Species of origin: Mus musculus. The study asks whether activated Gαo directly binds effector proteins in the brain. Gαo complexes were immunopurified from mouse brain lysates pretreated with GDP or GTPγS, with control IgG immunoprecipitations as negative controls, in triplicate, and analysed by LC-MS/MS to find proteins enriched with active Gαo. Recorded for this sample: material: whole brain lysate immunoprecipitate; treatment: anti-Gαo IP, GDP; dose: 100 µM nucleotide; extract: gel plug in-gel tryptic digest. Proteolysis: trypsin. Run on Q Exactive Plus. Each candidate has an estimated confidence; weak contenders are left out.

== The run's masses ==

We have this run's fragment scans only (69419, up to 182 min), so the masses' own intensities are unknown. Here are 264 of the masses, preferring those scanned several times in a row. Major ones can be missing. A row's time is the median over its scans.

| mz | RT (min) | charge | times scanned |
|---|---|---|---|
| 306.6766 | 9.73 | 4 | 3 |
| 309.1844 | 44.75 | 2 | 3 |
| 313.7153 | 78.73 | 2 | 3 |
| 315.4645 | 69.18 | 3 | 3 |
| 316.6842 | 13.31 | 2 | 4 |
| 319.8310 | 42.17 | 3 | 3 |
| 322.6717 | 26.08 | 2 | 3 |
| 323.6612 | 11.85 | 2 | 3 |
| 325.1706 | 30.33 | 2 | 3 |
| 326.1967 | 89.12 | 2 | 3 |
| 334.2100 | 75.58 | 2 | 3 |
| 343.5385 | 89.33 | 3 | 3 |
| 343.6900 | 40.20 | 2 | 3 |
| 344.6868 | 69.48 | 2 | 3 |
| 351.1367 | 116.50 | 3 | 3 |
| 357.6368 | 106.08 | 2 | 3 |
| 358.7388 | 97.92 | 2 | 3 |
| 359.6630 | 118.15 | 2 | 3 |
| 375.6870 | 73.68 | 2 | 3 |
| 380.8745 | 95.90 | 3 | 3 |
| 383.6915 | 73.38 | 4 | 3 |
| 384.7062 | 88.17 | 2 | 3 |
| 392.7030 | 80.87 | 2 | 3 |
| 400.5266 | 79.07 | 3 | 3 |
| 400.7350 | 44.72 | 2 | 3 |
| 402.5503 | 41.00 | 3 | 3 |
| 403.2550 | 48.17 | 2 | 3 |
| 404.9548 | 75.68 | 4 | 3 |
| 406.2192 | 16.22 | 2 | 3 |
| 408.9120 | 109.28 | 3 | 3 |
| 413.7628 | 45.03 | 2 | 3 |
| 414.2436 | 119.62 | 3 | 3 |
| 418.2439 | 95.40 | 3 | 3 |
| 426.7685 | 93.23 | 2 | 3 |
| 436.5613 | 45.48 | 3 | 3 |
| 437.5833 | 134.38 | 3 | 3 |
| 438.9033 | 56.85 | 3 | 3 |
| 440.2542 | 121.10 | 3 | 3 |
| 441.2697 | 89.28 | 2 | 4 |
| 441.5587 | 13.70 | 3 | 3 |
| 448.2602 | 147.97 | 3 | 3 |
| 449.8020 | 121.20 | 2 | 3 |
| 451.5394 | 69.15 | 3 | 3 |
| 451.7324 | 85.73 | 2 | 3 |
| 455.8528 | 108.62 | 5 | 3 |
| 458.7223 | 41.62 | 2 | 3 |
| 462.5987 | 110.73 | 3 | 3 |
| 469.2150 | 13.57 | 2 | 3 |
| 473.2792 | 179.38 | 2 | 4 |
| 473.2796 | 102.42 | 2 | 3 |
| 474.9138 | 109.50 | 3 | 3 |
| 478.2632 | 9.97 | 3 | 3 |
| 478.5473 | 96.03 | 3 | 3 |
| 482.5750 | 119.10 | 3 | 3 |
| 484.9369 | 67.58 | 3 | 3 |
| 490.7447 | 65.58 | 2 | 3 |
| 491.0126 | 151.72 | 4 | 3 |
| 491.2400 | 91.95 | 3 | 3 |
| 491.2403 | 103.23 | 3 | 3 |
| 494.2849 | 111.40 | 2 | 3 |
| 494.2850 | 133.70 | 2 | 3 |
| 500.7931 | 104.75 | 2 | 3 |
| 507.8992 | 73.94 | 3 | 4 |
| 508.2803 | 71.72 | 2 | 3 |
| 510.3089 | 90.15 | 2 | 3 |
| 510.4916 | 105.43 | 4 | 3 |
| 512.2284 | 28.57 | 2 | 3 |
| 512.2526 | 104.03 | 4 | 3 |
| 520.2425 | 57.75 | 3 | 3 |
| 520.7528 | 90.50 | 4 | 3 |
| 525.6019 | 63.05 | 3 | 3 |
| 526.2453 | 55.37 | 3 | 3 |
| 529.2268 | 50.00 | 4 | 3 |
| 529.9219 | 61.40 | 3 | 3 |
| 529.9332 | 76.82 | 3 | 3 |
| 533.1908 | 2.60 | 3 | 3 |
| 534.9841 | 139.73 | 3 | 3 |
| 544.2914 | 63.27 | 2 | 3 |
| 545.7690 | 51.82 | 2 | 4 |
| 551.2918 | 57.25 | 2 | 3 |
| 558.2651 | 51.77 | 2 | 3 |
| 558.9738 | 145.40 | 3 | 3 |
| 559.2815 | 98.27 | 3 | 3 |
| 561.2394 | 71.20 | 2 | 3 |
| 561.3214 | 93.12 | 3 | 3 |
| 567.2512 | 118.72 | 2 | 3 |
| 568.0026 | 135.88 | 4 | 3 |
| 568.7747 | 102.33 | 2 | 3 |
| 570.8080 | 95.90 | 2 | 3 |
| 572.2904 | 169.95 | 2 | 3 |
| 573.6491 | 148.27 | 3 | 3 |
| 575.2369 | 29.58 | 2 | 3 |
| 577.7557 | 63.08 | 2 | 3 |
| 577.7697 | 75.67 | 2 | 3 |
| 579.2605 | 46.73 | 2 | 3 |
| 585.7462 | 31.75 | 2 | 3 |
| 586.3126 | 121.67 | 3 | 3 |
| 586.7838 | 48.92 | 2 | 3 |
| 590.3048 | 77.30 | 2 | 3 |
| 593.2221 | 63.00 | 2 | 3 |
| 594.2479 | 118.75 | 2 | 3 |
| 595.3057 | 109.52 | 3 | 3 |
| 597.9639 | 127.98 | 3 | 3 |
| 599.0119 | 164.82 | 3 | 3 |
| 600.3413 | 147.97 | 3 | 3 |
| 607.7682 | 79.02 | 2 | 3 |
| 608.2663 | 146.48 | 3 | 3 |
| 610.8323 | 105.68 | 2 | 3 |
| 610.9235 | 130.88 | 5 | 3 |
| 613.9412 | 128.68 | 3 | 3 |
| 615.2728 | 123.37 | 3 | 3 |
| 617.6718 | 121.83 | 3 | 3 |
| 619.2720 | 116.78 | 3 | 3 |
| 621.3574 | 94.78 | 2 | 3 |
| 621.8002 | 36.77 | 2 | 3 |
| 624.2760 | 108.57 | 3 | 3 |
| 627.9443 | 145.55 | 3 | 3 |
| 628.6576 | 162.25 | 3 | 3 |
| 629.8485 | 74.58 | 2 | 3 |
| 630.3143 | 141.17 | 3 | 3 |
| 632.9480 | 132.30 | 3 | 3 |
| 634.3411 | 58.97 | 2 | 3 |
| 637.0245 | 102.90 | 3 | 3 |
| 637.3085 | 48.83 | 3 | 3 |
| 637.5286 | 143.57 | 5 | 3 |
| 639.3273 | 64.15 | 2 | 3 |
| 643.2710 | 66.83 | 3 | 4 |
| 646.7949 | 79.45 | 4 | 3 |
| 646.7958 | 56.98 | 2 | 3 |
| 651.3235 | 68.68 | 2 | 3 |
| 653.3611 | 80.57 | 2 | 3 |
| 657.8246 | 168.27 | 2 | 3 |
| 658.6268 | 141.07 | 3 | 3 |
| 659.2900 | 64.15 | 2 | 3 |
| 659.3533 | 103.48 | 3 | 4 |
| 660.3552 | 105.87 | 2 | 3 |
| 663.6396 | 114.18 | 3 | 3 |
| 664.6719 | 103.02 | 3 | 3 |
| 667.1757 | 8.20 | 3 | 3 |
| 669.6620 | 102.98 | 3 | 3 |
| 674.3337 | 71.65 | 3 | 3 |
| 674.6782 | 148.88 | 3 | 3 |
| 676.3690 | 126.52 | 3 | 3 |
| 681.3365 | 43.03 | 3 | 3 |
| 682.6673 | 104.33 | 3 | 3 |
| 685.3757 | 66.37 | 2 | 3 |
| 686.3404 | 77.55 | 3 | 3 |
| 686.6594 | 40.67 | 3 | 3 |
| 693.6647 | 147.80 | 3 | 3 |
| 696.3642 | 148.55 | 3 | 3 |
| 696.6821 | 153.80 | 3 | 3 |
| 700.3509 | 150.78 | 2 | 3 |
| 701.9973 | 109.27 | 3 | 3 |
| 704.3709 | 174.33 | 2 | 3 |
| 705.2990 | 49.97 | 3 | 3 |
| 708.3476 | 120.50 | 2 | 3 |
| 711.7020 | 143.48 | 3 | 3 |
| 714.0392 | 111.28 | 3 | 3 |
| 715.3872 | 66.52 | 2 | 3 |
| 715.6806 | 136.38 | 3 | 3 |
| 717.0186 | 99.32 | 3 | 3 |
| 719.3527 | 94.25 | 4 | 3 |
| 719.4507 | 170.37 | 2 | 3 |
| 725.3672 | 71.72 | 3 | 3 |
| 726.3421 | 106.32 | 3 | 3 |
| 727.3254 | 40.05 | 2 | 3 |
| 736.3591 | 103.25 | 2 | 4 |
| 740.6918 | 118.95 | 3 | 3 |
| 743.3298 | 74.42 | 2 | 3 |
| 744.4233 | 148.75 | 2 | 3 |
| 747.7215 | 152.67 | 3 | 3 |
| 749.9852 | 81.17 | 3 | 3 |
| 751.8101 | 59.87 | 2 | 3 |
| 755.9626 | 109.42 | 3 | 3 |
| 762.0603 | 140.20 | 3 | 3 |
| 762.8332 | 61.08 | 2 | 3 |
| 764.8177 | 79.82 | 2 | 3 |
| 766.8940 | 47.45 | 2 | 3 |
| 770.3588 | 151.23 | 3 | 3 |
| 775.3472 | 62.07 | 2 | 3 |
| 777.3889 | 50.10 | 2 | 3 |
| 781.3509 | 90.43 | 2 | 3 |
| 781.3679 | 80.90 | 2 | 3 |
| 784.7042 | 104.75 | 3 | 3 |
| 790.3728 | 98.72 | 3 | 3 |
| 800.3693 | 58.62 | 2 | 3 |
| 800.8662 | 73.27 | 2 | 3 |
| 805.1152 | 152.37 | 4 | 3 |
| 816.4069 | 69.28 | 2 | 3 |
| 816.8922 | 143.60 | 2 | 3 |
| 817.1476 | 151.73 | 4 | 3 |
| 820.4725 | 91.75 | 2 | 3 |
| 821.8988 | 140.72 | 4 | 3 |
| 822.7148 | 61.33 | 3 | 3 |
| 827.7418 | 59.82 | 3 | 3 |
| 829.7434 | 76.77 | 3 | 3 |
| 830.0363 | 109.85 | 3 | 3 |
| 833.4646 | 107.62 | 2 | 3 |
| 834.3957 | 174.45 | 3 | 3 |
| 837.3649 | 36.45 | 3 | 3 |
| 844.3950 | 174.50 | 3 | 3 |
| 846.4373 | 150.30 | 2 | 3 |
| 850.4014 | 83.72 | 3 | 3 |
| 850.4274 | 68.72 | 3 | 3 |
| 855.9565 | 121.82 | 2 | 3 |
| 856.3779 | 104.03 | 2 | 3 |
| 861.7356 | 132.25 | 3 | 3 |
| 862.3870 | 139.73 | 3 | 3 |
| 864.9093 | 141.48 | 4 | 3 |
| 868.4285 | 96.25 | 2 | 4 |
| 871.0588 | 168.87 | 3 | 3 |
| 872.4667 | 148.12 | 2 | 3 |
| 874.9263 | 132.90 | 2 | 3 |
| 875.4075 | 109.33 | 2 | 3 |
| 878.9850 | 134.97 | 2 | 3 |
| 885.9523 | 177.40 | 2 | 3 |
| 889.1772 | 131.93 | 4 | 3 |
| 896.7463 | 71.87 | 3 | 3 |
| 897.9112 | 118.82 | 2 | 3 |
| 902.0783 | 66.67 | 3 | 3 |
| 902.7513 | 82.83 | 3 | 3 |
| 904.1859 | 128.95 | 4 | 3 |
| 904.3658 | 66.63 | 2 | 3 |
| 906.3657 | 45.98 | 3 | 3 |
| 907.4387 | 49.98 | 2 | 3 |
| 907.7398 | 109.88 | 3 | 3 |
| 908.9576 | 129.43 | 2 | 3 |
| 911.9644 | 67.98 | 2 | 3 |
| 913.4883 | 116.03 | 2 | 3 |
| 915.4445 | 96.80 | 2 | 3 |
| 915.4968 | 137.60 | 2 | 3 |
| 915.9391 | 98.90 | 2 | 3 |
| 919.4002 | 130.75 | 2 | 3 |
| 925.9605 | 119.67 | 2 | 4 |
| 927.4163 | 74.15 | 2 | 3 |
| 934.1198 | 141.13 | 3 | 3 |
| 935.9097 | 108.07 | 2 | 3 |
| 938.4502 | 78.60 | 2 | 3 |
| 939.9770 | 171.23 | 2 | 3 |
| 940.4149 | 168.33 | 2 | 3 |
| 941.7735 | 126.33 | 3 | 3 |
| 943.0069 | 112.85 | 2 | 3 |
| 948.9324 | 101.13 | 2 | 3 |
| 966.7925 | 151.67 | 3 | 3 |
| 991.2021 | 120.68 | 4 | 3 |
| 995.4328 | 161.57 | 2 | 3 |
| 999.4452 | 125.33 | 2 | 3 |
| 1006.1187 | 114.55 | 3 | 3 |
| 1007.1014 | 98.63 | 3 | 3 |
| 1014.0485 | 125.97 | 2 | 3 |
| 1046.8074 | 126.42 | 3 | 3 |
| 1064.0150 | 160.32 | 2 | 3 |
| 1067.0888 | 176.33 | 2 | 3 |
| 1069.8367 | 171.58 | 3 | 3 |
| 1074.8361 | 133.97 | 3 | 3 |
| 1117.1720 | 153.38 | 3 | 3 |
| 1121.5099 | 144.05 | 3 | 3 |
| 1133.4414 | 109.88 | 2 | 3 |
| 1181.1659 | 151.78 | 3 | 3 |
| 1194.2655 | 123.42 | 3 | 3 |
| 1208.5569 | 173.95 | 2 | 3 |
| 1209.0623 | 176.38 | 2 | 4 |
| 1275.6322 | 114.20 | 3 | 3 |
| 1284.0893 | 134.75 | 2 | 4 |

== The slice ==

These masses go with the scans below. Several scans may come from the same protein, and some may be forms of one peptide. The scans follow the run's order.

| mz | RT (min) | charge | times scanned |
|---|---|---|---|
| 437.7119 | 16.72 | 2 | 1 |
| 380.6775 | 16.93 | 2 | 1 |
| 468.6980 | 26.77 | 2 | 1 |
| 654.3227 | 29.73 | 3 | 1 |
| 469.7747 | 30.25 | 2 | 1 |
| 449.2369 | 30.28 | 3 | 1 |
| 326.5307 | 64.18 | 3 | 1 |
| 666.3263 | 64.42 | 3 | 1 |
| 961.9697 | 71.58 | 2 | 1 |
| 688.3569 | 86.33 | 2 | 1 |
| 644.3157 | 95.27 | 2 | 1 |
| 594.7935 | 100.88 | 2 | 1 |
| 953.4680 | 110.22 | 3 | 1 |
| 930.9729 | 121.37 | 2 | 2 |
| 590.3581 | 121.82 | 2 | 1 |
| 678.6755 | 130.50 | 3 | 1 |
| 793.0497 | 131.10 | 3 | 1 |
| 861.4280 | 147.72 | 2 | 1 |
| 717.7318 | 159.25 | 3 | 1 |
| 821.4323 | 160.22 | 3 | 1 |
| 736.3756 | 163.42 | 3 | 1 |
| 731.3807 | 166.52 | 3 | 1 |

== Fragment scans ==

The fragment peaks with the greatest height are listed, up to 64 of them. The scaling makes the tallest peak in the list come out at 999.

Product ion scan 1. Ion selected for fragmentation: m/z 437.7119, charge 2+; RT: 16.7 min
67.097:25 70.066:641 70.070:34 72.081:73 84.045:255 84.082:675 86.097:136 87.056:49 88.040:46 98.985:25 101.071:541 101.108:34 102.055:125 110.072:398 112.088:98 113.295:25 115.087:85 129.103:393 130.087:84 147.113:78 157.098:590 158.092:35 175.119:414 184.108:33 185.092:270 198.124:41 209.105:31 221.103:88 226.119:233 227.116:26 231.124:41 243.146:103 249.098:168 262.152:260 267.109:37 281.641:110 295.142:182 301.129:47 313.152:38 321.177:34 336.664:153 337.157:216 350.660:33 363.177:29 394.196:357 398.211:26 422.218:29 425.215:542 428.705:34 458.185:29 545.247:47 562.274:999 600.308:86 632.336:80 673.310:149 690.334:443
Proposed peptides:
#1 SPQHYSR (firm)
Protein: Actin-binding LIM protein 2 (Ablim2, Q8BL65)
Peak annotations:
70.066,imm P
84.045,imm Q-NH3
101.071,imm Q
110.072,imm H
112.088,imm R-NH3
157.098,a2
158.092,y1-NH3
175.119,y1
185.092,b2
198.124,internal PQ-CO
226.119,internal PQ
262.152,y2
281.641,y4 2+
295.142,b3-H2O
301.129,internal HY
313.152,b3
336.664,y5-H2O 2+
337.157,y5-NH3 2+
350.660,b6 2+
363.177,internal PQH
394.196,y6 2+
425.215,y3
428.705,precursor-H2O 2+
545.247,y4-NH3
562.274,y4
673.310,y5-NH3
690.334,y5

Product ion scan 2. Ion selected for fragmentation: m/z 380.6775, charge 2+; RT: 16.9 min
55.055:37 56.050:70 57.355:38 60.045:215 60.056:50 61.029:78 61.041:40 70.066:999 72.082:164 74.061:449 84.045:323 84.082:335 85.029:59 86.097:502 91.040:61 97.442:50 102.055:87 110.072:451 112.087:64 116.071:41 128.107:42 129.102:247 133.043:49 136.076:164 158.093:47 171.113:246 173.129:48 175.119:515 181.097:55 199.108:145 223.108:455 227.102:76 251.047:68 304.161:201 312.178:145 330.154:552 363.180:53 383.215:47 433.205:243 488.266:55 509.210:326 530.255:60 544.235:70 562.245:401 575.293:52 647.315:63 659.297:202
Proposed peptides:
#1 TPENTQA (good)
Protein: Histone H1.8 (H1.8, Q8VIK3)
Peak annotations:
70.066,imm P
74.061,a1
84.045,imm E-H2O
102.055,imm E
171.113,a2
181.097,b2-H2O
199.108,b2
433.205,y4
544.235,y5-H2O
562.245,y5
659.297,y6

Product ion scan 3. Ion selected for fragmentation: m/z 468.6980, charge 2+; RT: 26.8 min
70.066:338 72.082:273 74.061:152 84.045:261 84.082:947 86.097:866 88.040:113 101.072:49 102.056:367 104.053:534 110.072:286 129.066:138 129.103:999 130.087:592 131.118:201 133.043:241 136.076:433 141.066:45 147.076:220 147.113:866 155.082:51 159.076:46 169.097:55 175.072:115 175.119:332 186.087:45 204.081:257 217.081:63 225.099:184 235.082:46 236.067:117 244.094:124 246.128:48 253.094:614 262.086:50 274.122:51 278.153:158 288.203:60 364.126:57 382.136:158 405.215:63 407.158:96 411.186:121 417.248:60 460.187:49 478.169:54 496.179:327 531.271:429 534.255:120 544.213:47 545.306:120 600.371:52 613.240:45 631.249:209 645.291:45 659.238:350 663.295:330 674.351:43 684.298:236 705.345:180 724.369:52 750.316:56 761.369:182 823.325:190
Proposed peptides:
#1 DHENYMK (firm)
Protein: Protein-L-isoaspartate O-methyltransferase domain-containing protein 1 (Pcmtd1, P59913)
Peak annotations:
84.045,imm E-H2O
84.082,imm K-NH3
88.040,a1
102.056,imm E
104.053,imm M
110.072,imm H
129.103,y1-H2O
130.087,y1-NH3
136.076,imm Y
147.113,y1
225.099,a2
235.082,b2-H2O
253.094,b2
278.153,y2
364.126,b3-H2O
382.136,b3
407.158,internal ENY
411.186,y6 2+
460.187,precursor-NH3 2+
478.169,b4-H2O
496.179,b4
544.213,internal HENY
631.249,a5
659.238,b5
684.298,y5

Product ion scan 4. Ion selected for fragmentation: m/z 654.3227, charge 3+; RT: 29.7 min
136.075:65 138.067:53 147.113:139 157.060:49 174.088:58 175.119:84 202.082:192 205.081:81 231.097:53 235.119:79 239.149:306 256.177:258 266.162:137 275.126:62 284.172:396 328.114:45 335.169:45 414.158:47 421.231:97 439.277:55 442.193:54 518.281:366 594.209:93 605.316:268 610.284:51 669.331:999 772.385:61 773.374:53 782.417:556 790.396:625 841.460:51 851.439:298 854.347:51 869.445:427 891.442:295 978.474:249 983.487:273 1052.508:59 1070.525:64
Proposed peptides:
#1 VRPNSDLSNSTGQSPHHK (firm)
Protein: MAP/microtubule affinity-regulating kinase 3 (Mark3, Q03141)
Peak annotations:
147.113,y1
174.088,internal NS-CO
202.082,internal NS
235.119,internal PH
239.149,b2-NH3
256.177,b2
266.162,y2-H2O
275.126,internal HH
284.172,y2
335.169,b6 2+
421.231,y3
518.281,y4
605.316,y5
669.331,b6
772.385,y7-H2O
773.374,y7-NH3
782.417,b7
790.396,y7
851.439,b8-H2O
869.445,b8
891.442,y8
978.474,y9
983.487,b9
1052.508,b10-H2O
1070.525,b10

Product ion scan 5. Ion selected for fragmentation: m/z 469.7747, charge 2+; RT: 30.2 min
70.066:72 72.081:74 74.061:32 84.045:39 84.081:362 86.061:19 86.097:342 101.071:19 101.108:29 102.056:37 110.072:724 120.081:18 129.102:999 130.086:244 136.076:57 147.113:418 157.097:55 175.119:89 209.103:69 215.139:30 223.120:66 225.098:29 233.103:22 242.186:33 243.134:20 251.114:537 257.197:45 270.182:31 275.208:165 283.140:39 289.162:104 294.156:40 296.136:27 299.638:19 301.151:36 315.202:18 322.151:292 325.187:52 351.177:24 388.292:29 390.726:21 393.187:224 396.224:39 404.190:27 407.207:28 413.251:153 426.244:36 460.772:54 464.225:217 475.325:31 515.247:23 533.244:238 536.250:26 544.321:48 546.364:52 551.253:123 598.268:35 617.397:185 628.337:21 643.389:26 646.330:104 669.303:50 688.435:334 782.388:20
Proposed peptides:
#1 [+42.0106]-AHAAASIKK (firm)
Protein: Isoform 7 of Ankyrin-2 (Ank2, Q8C8R3-7)
Peak annotations:
84.081,imm K-NH3
86.061,a1
86.097,imm L/I
101.108,imm K
110.072,imm H
129.102,y1-H2O
130.086,y1-NH3
147.113,y1
209.103,internal HA
223.120,a2
233.103,b2-H2O
242.186,internal IK
251.114,b2
257.197,y2-H2O
275.208,y2
294.156,a3
301.151,internal AAAS
322.151,b3
351.177,internal HAAA
388.292,y3
393.187,b4
413.251,y8 2+
460.772,precursor-H2O 2+
464.225,b5
475.325,y4
533.244,b6-H2O
546.364,y5
551.253,b6
617.397,y6
646.330,b7-H2O
688.435,y7

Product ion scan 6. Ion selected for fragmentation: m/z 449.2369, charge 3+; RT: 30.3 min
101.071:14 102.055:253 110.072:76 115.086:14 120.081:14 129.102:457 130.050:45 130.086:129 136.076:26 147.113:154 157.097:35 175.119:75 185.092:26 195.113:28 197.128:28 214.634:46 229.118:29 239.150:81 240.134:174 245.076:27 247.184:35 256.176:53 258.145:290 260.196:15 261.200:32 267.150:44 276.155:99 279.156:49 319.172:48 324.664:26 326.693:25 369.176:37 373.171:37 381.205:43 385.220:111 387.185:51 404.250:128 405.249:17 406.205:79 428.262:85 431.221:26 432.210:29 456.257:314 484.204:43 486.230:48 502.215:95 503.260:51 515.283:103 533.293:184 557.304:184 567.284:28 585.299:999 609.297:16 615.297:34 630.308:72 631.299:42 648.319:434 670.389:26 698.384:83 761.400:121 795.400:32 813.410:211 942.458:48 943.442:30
Proposed peptides:
#1 VREAELDEKEK (firm)
Protein: Isoform 7 of Ankyrin-2 (Ank2, Q8C8R3-7)
Peak annotations:
102.055,imm E
120.081,b2-NH3 2+
129.102,y1-H2O
130.086,y1-NH3
147.113,y1
229.118,internal LD
239.150,b2-NH3
245.076,internal DE
256.176,b2
258.145,y2-H2O
267.150,y4 2+
276.155,y2
324.664,y5 2+
369.176,internal EKE-H2O
373.171,internal DEK
381.205,y6 2+
385.220,b3
387.185,internal EKE
404.250,y3
428.262,a4
456.257,b4
486.230,internal REAE
502.215,internal DEKE
515.283,y4-H2O
533.293,y4
557.304,a5
567.284,b5-H2O
585.299,b5
615.297,y10-NH3 2+
630.308,y5-H2O
631.299,y5-NH3
648.319,y5
670.389,a6
698.384,b6
761.400,y6
795.400,b7-H2O
813.410,b7
942.458,b8

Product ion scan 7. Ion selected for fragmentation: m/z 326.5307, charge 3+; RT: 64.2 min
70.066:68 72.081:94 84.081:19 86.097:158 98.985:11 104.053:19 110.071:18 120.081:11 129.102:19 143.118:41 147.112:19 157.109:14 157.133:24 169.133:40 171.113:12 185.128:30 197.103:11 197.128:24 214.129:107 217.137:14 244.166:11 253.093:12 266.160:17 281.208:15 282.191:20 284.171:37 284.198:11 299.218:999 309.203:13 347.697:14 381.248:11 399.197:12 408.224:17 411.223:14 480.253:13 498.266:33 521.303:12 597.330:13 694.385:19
Proposed peptides:
#1 LAVPVVDHK (firm)
Protein: Tripartite motif-containing protein 3 (Trim3, Q9R1R2)
Peak annotations:
70.066,imm P
72.081,imm V
84.081,imm K-NH3
86.097,imm L/I
110.071,imm H
129.102,y1-H2O
147.112,y1
157.133,a2
185.128,b2
266.160,y2-H2O
284.171,y2
284.198,b3
347.697,y6 2+
381.248,b4
399.197,y3
411.223,internal PVVD
480.253,y4-H2O
498.266,y4
597.330,y5
694.385,y6

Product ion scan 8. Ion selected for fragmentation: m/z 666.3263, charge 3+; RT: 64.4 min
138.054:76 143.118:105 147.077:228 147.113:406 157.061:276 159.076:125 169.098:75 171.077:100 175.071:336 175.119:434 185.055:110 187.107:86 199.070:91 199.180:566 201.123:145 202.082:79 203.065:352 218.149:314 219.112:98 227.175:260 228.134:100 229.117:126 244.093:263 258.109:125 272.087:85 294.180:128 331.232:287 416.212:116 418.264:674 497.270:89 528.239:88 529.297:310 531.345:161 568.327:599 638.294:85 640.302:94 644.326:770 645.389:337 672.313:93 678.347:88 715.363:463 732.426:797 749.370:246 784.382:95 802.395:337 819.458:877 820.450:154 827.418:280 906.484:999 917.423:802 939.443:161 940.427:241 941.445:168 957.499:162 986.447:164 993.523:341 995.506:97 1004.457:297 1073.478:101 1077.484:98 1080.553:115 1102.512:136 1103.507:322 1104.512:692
Proposed peptides:
#1 KSAELDASDSSSSSNLSLAK (firm)
Protein: MAP/microtubule affinity-regulating kinase 3 (Mark3, Q03141)
Peak annotations:
147.077,internal SS-CO
147.113,y1
157.061,internal SS-H2O
159.076,internal SA
175.071,internal SS
185.055,internal SD-H2O
201.123,y2-NH3
202.082,internal SN
203.065,internal SD
218.149,y2
228.134,internal NL
229.117,internal LD
331.232,y3
416.212,b4
418.264,y4
497.270,y10 2+
529.297,b5
531.345,y5
644.326,b6
645.389,y6
715.363,b7
732.426,y7
784.382,b8-H2O
802.395,b8
819.458,y8
906.484,y9
917.423,b9
986.447,b10-H2O
993.523,y10
1004.457,b10
1073.478,b11-H2O
1080.553,y11

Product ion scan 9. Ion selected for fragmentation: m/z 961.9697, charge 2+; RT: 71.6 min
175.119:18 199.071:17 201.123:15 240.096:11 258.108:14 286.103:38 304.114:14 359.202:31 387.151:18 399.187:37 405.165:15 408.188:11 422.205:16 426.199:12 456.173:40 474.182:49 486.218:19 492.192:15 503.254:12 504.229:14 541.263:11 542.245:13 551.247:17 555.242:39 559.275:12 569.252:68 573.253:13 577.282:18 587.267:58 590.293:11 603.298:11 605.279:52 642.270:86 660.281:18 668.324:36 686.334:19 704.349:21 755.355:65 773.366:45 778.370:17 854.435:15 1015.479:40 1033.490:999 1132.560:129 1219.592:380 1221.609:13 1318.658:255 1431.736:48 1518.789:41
Proposed peptides:
#1 TSSESIVSVPASSTSGSPSR (firm)
Protein: Actin-binding LIM protein 2 (Ablim2, Q8BL65)
Peak annotations:
175.119,y1
201.123,internal SI
258.108,b3-H2O
286.103,internal SSE-H2O
304.114,internal SSE
359.202,y3
387.151,b4-H2O
405.165,b4
474.182,b5-H2O
492.192,b5
503.254,y5
573.253,y6-NH3
577.282,a6
587.267,b6-H2O
590.293,y6
605.279,b6
686.334,b7-H2O
704.349,b7
773.366,b8-H2O
778.370,y8
1015.479,y11-H2O
1033.490,y11
1132.560,y12
1219.592,y13
1318.658,y14
1431.736,y15
1518.789,y16

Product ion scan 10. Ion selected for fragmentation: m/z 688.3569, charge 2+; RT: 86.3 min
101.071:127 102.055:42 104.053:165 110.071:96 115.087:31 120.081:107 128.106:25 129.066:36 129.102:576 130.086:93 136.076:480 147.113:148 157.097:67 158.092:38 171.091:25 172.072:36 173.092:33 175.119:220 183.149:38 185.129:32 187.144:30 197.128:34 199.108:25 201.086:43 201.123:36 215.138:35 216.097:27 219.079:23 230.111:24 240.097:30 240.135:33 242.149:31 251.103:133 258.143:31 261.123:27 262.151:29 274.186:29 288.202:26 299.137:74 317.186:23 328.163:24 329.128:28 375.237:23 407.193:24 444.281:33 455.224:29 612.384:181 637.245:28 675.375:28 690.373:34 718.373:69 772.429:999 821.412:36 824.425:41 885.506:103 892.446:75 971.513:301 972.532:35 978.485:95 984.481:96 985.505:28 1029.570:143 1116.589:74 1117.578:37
Proposed peptides:
#1 AGMSGSLPGGSVISR (firm)
Protein: Diacylglycerol kinase delta (Dgkd, E9PUQ8)
Peak annotations:
101.071,a2
104.053,imm M
129.066,b2
158.092,y1-NH3
175.119,y1
240.135,internal GSL-H2O
258.143,internal GSL
262.151,y2
329.128,b4-H2O
375.237,y3
675.375,y7
772.429,y8
885.506,y9
972.532,y10
1029.570,y11
1116.589,y12

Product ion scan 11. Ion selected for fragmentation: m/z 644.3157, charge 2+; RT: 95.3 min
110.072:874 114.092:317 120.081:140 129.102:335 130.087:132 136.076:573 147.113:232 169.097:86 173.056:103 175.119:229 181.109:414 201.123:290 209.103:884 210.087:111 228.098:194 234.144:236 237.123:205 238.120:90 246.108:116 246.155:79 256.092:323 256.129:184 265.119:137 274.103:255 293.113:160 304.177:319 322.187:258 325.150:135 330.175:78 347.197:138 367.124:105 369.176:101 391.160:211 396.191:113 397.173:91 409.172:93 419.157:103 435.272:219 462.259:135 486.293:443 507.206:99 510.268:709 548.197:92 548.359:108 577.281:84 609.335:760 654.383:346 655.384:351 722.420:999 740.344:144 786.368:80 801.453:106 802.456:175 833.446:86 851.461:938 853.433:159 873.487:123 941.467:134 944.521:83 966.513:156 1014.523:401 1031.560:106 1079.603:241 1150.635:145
Proposed peptides:
#1 N[+0.9840]GTYELVYTAR (firm)
Protein: Tripartite motif-containing protein 3 (Trim3, Q9R1R2)
Peak annotations:
136.076,imm Y
173.056,b2
175.119,y1
246.108,a3
246.155,y2
256.092,b3-H2O
274.103,b3
330.175,y3-NH3
419.157,b4-H2O
510.268,y4
548.197,b5-H2O
609.335,y5
722.420,y6
833.446,y7-H2O
851.461,y7
1014.523,y8

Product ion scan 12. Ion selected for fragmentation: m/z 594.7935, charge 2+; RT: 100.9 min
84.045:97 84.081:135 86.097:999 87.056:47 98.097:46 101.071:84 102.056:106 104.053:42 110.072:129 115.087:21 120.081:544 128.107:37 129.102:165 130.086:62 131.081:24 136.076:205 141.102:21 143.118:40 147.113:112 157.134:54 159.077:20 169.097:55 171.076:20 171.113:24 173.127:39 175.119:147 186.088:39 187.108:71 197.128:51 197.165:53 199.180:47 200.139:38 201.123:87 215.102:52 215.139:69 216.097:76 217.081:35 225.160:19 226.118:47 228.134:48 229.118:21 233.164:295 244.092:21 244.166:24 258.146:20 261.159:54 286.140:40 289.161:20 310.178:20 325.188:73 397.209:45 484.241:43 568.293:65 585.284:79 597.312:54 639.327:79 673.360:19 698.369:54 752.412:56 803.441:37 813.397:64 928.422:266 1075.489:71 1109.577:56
Proposed peptides:
#1 LFDDLTSSYK (firm)
Protein: Serine/threonine-protein phosphatase 2A 56 kDa regulatory subunit alpha isoform (Ppp2r5a, Q6PD03)
Peak annotations:
84.081,imm K-NH3
86.097,imm L/I
120.081,imm F
129.102,y1-H2O
130.086,y1-NH3
136.076,imm Y
147.113,y1
197.128,internal LT-H2O
201.123,internal DL-CO
215.139,internal LT
229.118,internal DL
233.164,a2
261.159,b2
310.178,y2
397.209,y3
484.241,y4
585.284,y5
698.369,y6
813.397,y7
928.422,y8
1075.489,y9

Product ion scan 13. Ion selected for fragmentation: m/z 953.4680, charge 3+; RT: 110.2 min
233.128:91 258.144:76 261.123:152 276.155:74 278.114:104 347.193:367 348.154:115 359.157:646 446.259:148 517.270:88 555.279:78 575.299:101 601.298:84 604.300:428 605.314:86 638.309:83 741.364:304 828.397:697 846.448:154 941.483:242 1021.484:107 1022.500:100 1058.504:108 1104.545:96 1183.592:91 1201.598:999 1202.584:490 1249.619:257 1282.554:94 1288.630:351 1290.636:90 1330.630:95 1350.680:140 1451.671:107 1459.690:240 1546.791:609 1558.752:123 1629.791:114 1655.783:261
Proposed peptides:
#1 AIYNIDRPDM[+15.9949]ISYSPYISHSAVGDR isolated at M+2 (good)
#2 AIYNIDRP[+15.9949]DMISYSPYISHSAVGDR isolated at M+2 (speculative)
Protein: Actin-binding LIM protein 2 (Ablim2, Q8BL65)
Peak annotations, taking the likeliest candidate:
233.128,internal PY-CO
258.144,internal SAV
261.123,internal PY
278.114,internal YN
348.154,internal YSP
517.270,y5
601.298,y11 2+
604.300,y6
741.364,y7
828.397,y8
846.448,b7
941.483,y9
1058.504,b18 2+
1104.545,y10
1183.592,y11-H2O
1201.598,y11
1288.630,y12
1655.783,b14

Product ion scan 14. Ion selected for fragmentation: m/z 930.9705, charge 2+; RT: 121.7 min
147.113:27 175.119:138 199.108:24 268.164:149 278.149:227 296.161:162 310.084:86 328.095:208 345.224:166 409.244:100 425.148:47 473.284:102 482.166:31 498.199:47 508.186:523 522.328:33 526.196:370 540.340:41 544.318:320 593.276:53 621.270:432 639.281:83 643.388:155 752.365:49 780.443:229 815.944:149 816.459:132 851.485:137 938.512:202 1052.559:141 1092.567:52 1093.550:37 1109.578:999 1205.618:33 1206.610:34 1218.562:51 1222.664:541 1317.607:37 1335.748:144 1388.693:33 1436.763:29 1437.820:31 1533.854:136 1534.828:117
Proposed peptides:
#1 C[+39.9949]SPPTLLGNSAHVAQGLR (fair)
Protein: Actin-binding LIM protein 2 (Ablim2, Q8BL65), if the peptide is right
Peak annotations:
175.119,y1
199.108,internal PT
278.149,internal PPT-H2O
296.161,internal PPT
310.084,b3-H2O
328.095,b3
345.224,y3
409.244,internal PPTL
425.148,b4
473.284,y4
498.199,a5
508.186,b5-H2O
522.328,internal PPTLL
526.196,b5
544.318,y5
621.270,b6-H2O
639.281,b6
643.388,y6
752.365,b7
780.443,y7
851.485,y8
938.512,y9
1052.559,y10
1109.578,y11
1218.562,b12
1222.664,y12
1335.748,y13
1533.854,y15

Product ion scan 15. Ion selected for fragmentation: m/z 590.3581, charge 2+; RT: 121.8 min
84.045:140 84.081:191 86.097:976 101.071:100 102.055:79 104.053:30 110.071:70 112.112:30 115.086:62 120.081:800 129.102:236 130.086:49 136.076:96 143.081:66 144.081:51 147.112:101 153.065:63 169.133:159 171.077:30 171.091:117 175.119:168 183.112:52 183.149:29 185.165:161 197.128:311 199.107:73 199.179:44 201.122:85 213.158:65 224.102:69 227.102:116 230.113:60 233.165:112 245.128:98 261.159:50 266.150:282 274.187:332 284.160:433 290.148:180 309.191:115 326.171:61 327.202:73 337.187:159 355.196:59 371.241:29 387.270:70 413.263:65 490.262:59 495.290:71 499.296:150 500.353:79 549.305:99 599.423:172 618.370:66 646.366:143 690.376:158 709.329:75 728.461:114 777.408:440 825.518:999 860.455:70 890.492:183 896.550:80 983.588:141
Proposed peptides:
#1 [+26.0157]-LGSAPEVLLVR (good)
Protein: Tripartite motif-containing protein 3 (Trim3, Q9R1R2)
Peak annotations:
84.045,imm E-H2O
86.097,imm L/I
102.055,imm E
112.112,a1
169.133,a2
175.119,y1
185.165,internal VL-CO
197.128,b2
199.107,internal PE-CO
213.158,internal VL
227.102,internal PE
266.150,b3-H2O
274.187,y2
284.160,b3
326.171,internal PEV
327.202,a4
337.187,b4-H2O
355.196,b4
387.270,y3
413.263,y7 2+
500.353,y4
599.423,y5
728.461,y6
825.518,y7
896.550,y8
983.588,y9

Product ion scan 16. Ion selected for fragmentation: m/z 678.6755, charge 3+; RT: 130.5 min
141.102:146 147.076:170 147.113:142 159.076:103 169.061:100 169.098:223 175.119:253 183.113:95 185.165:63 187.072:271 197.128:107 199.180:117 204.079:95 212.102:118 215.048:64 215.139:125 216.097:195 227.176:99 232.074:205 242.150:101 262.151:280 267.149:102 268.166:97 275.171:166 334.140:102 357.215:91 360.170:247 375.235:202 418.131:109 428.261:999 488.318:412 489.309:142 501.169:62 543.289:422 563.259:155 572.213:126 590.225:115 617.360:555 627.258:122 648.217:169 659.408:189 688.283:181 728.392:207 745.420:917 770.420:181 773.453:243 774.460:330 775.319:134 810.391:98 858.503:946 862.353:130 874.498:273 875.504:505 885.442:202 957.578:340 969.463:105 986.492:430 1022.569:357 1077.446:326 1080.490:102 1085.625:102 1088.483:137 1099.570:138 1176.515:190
Proposed peptides:
#1 KAC[+57.0215]PC[+57.0215]ASSSQVLQELLSR (firm)
Protein: Tenascin-R (Tnr, Q8BYI9)
Peak annotations:
175.119,y1
183.113,b2-NH3
262.151,y2
360.170,b3
375.235,y3
488.318,y4
590.225,internal PC[+57.0215]ASSS
617.360,y5
688.283,b6
728.392,y6-NH3
745.420,y6
775.319,b7
858.503,y7
862.353,b8
957.578,y8
1077.446,b10
1085.625,y9
1176.515,b11

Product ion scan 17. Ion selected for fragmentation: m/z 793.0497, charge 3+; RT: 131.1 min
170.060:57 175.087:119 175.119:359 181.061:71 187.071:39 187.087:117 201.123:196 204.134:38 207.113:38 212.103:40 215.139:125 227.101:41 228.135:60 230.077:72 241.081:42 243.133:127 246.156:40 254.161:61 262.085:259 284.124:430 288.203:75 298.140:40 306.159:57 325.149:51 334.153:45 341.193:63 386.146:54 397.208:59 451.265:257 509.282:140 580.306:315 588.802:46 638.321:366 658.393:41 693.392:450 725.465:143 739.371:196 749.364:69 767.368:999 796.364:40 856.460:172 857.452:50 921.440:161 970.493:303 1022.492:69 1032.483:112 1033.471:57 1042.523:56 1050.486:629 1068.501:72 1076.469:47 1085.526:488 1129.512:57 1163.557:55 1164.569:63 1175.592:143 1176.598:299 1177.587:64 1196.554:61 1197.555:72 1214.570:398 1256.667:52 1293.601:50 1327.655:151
Proposed peptides:
#1 RPSPAEEPGELEDNYLEYLR (firm)
Protein: FHF complex subunit HOOK-interacting protein 1B (Fhip1b, Q3U2I3)
Peak annotations:
175.119,y1
187.071,internal GE
215.139,internal EL-CO
227.101,internal EP
230.077,internal DN
243.133,internal EL
254.161,b2
284.124,internal EPG
288.203,y2
298.140,internal PAE
341.193,b3
397.208,internal PGEL
451.265,y3
509.282,b5
580.306,y4
638.321,b6
693.392,y5
739.371,a7
749.364,b7-H2O
767.368,b7
856.460,y6
921.440,b9
970.493,y7
1022.492,a10
1032.483,b10-H2O
1033.471,b10-NH3
1050.486,b10
1068.501,y8-NH3
1085.526,y8
1163.557,b11
1164.569,b11 M+1
1196.554,y9-H2O
1197.555,y9-NH3
1214.570,y9
1327.655,y10

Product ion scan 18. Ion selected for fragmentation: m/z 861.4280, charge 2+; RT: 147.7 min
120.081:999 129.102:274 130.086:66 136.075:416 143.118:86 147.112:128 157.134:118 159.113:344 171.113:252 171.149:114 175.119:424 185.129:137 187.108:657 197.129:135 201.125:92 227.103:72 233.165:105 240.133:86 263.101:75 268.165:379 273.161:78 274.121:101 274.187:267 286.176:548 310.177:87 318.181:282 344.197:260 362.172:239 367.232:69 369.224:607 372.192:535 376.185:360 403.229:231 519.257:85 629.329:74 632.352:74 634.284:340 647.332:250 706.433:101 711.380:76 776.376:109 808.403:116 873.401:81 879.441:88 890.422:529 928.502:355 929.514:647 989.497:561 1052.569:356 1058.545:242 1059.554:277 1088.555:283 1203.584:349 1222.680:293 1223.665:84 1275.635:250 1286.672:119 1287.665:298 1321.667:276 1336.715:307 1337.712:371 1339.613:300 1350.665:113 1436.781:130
Proposed peptides:
#1 [-17.0265]-QFIFDVVNEGGEKEK (good)
Protein: Ryanodine receptor 2 (Ryr2, E9Q401)
Peak annotations:
120.081,imm F
129.102,y1-H2O
130.086,y1-NH3
147.112,y1
344.197,a3
362.172,internal FDV
372.192,b3
376.185,internal IFD
519.257,b4
629.329,y6-H2O
634.284,b5
647.332,y6
776.376,y7
873.401,y8-NH3
890.422,y8
989.497,y9
1088.555,y10
1203.584,y11
1350.665,y12

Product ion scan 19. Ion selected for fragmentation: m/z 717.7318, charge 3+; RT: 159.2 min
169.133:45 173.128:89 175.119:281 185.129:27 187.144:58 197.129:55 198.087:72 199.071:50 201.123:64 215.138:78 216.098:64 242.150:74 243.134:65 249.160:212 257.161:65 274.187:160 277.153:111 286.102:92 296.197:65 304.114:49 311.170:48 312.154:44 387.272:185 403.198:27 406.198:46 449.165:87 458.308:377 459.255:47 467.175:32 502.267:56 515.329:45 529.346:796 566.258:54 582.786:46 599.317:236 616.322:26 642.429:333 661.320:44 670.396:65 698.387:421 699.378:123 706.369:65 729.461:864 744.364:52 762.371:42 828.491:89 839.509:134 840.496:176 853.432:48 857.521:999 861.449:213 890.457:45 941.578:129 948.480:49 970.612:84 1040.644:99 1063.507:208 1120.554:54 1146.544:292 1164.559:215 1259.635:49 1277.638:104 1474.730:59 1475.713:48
Proposed peptides:
#1 YLEYLEDGKVLEALQVLR (good)
Protein: WD repeat-containing protein 26 (Wdr26, Q8C6G8)
Peak annotations:
175.119,y1
249.160,a2
277.153,b2
387.272,y3
406.198,b3
515.329,y4
762.371,b13 2+
828.491,y7
941.578,y8
1040.644,y9
Further peaks fit a co-eluting peptide: QYKPVVYSNTIQSLAAIVR/3 at m/z 717.40, with y2 274.187, y4 458.308, y5 529.346, y6 642.429, y7 729.461, y8 857.521

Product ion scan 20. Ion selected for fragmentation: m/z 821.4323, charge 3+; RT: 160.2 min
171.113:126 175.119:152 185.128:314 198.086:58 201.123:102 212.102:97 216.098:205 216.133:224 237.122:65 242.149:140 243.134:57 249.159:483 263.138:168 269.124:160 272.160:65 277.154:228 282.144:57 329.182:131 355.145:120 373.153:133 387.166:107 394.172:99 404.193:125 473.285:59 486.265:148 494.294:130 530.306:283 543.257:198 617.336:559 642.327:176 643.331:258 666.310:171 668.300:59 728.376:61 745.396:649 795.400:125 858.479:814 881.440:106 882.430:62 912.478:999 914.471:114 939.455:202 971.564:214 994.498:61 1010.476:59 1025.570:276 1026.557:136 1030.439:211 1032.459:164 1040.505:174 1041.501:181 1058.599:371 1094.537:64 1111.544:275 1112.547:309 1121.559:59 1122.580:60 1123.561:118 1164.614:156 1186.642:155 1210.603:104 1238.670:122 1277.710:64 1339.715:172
Proposed peptides:
#1 YLEEFITNITNVLPETVHTTK (good)
Protein: Exocyst complex component 6B (Exoc6b, A6H5Z3)
Peak annotations:
249.159,a2
277.154,b2
329.182,internal ITN
486.265,y4
795.400,b6
912.478,y8
1010.476,b8
1025.570,y9
1123.561,b9
1238.670,y11
1339.715,y12

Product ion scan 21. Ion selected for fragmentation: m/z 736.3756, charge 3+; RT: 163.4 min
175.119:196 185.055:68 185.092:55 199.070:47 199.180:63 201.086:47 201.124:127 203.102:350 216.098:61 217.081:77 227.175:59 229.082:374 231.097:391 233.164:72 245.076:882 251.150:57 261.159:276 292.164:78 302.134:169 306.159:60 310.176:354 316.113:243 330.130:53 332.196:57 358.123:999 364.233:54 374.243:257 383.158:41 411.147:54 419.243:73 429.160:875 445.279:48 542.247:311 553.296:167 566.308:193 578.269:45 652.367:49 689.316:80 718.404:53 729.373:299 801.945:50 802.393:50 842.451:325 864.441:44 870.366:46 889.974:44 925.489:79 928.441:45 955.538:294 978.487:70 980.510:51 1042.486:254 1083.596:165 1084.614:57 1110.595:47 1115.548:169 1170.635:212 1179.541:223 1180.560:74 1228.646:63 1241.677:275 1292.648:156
Proposed peptides:
#1 [+42.0106]-ADEALFLLLHNEM[+15.9949]VSGVYK (firm)
Protein: Trafficking protein particle complex subunit 6B (Trappc6b, Q9D289)
Peak annotations:
201.086,a2
229.082,b2
292.164,y2-H2O
310.176,y2
316.113,internal DEA
330.130,a3
332.196,internal ALF
358.123,b3
364.233,internal LLH
374.243,internal LFL
411.147,b4-H2O
429.160,b4
445.279,internal ALFL
542.247,b5
553.296,y5
652.367,y6
689.316,b6
802.393,b7
864.441,y8-CH4SO
889.974,y15 2+
925.489,y16 2+
928.441,y8
978.487,y9-CH4SO
1042.486,y9
1115.548,y10-CH4SO
1179.541,y10

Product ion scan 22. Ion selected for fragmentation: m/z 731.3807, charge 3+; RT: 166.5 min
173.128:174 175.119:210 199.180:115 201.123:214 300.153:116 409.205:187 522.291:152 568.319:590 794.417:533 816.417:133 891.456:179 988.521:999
Proposed peptides:
#1 EPSLLEFFLQPPPEPGAAPR (good)
Protein: FHF complex subunit HOOK-interacting protein 1B (Fhip1b, Q3U2I3)
Peak annotations:
173.128,internal SL-CO
175.119,y1
201.123,internal SL
409.205,b4-H2O
522.291,b5-H2O
568.319,y6
794.417,y8
816.417,b7
891.456,y9
988.521,y10

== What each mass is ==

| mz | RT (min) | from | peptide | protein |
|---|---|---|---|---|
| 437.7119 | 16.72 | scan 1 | SPQHYSR | Ablim2 |
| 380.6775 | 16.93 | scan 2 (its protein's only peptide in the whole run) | TPENTQA | H1.8 (rests on one peptide) |
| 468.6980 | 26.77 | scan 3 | DHENYMK | Pcmtd1 |
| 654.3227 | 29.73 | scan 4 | VRPNSDLSNSTGQSPHHK | Mark3 |
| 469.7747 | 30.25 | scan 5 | [+42.0106]-AHAAASIKK | Ank2 |
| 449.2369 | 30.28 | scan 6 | VREAELDEKEK | Ank2 |
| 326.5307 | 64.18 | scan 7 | LAVPVVDHK | Trim3 |
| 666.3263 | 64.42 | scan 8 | KSAELDASDSSSSSNLSLAK | Mark3 |
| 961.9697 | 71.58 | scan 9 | TSSESIVSVPASSTSGSPSR | Ablim2 |
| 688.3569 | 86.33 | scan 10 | AGMSGSLPGGSVISR | Dgkd |
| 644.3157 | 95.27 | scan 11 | N[+0.9840]GTYELVYTAR | Trim3 |
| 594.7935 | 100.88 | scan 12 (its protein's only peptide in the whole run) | LFDDLTSSYK | Ppp2r5a (rests on one peptide) |
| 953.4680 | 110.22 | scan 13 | AIYNIDRPDM[+15.9949]ISYSPYISHSAVGDR isolated at M+2 (site uncertain) | Ablim2 |
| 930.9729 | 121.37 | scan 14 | C[+39.9949]SPPTLLGNSAHVAQGLR (uncertain) | Ablim2, if the peptide is right |
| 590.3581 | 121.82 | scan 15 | [+26.0157]-LGSAPEVLLVR | Trim3 |
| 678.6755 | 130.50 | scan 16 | KAC[+57.0215]PC[+57.0215]ASSSQVLQELLSR | Tnr |
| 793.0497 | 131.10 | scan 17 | RPSPAEEPGELEDNYLEYLR | Fhip1b |
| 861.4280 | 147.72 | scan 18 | [-17.0265]-QFIFDVVNEGGEKEK | Ryr2 |
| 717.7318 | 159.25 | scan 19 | YLEYLEDGKVLEALQVLR | Wdr26 |
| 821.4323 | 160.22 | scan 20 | YLEEFITNITNVLPETVHTTK | Exoc6b |
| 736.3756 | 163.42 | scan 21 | [+42.0106]-ADEALFLLLHNEM[+15.9949]VSGVYK | Trappc6b |
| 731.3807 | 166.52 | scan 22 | EPSLLEFFLQPPPEPGAAPR | Fhip1b |

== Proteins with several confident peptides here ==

- Scans 1, 9 and 13: 3 peptides of Actin-binding LIM protein 2 (Ablim2, Q8BL65). These scans cover residues 278-297, 321-345 and 383-389 of its 612 residues. Scan 14 may belong here too.
- Scans 4 and 8: 2 peptides of MAP/microtubule affinity-regulating kinase 3 (Mark3, Q03141). These scans cover residues 367-404 of its 753 residues.
- Scans 5 and 6: 2 peptides of Isoform 7 of Ankyrin-2 (Ank2, Q8C8R3-7). These scans cover residues 2-21 of its 454 residues.
- Scans 7, 11 and 15: 3 peptides of Tripartite motif-containing protein 3 (Trim3, Q9R1R2). These scans cover residues 261-271 and 374-393 of its 744 residues.
- Scans 17 and 22: 2 peptides of FHF complex subunit HOOK-interacting protein 1B (Fhip1b, Q3U2I3). These scans cover residues 190-209 and 537-556 of its 975 residues.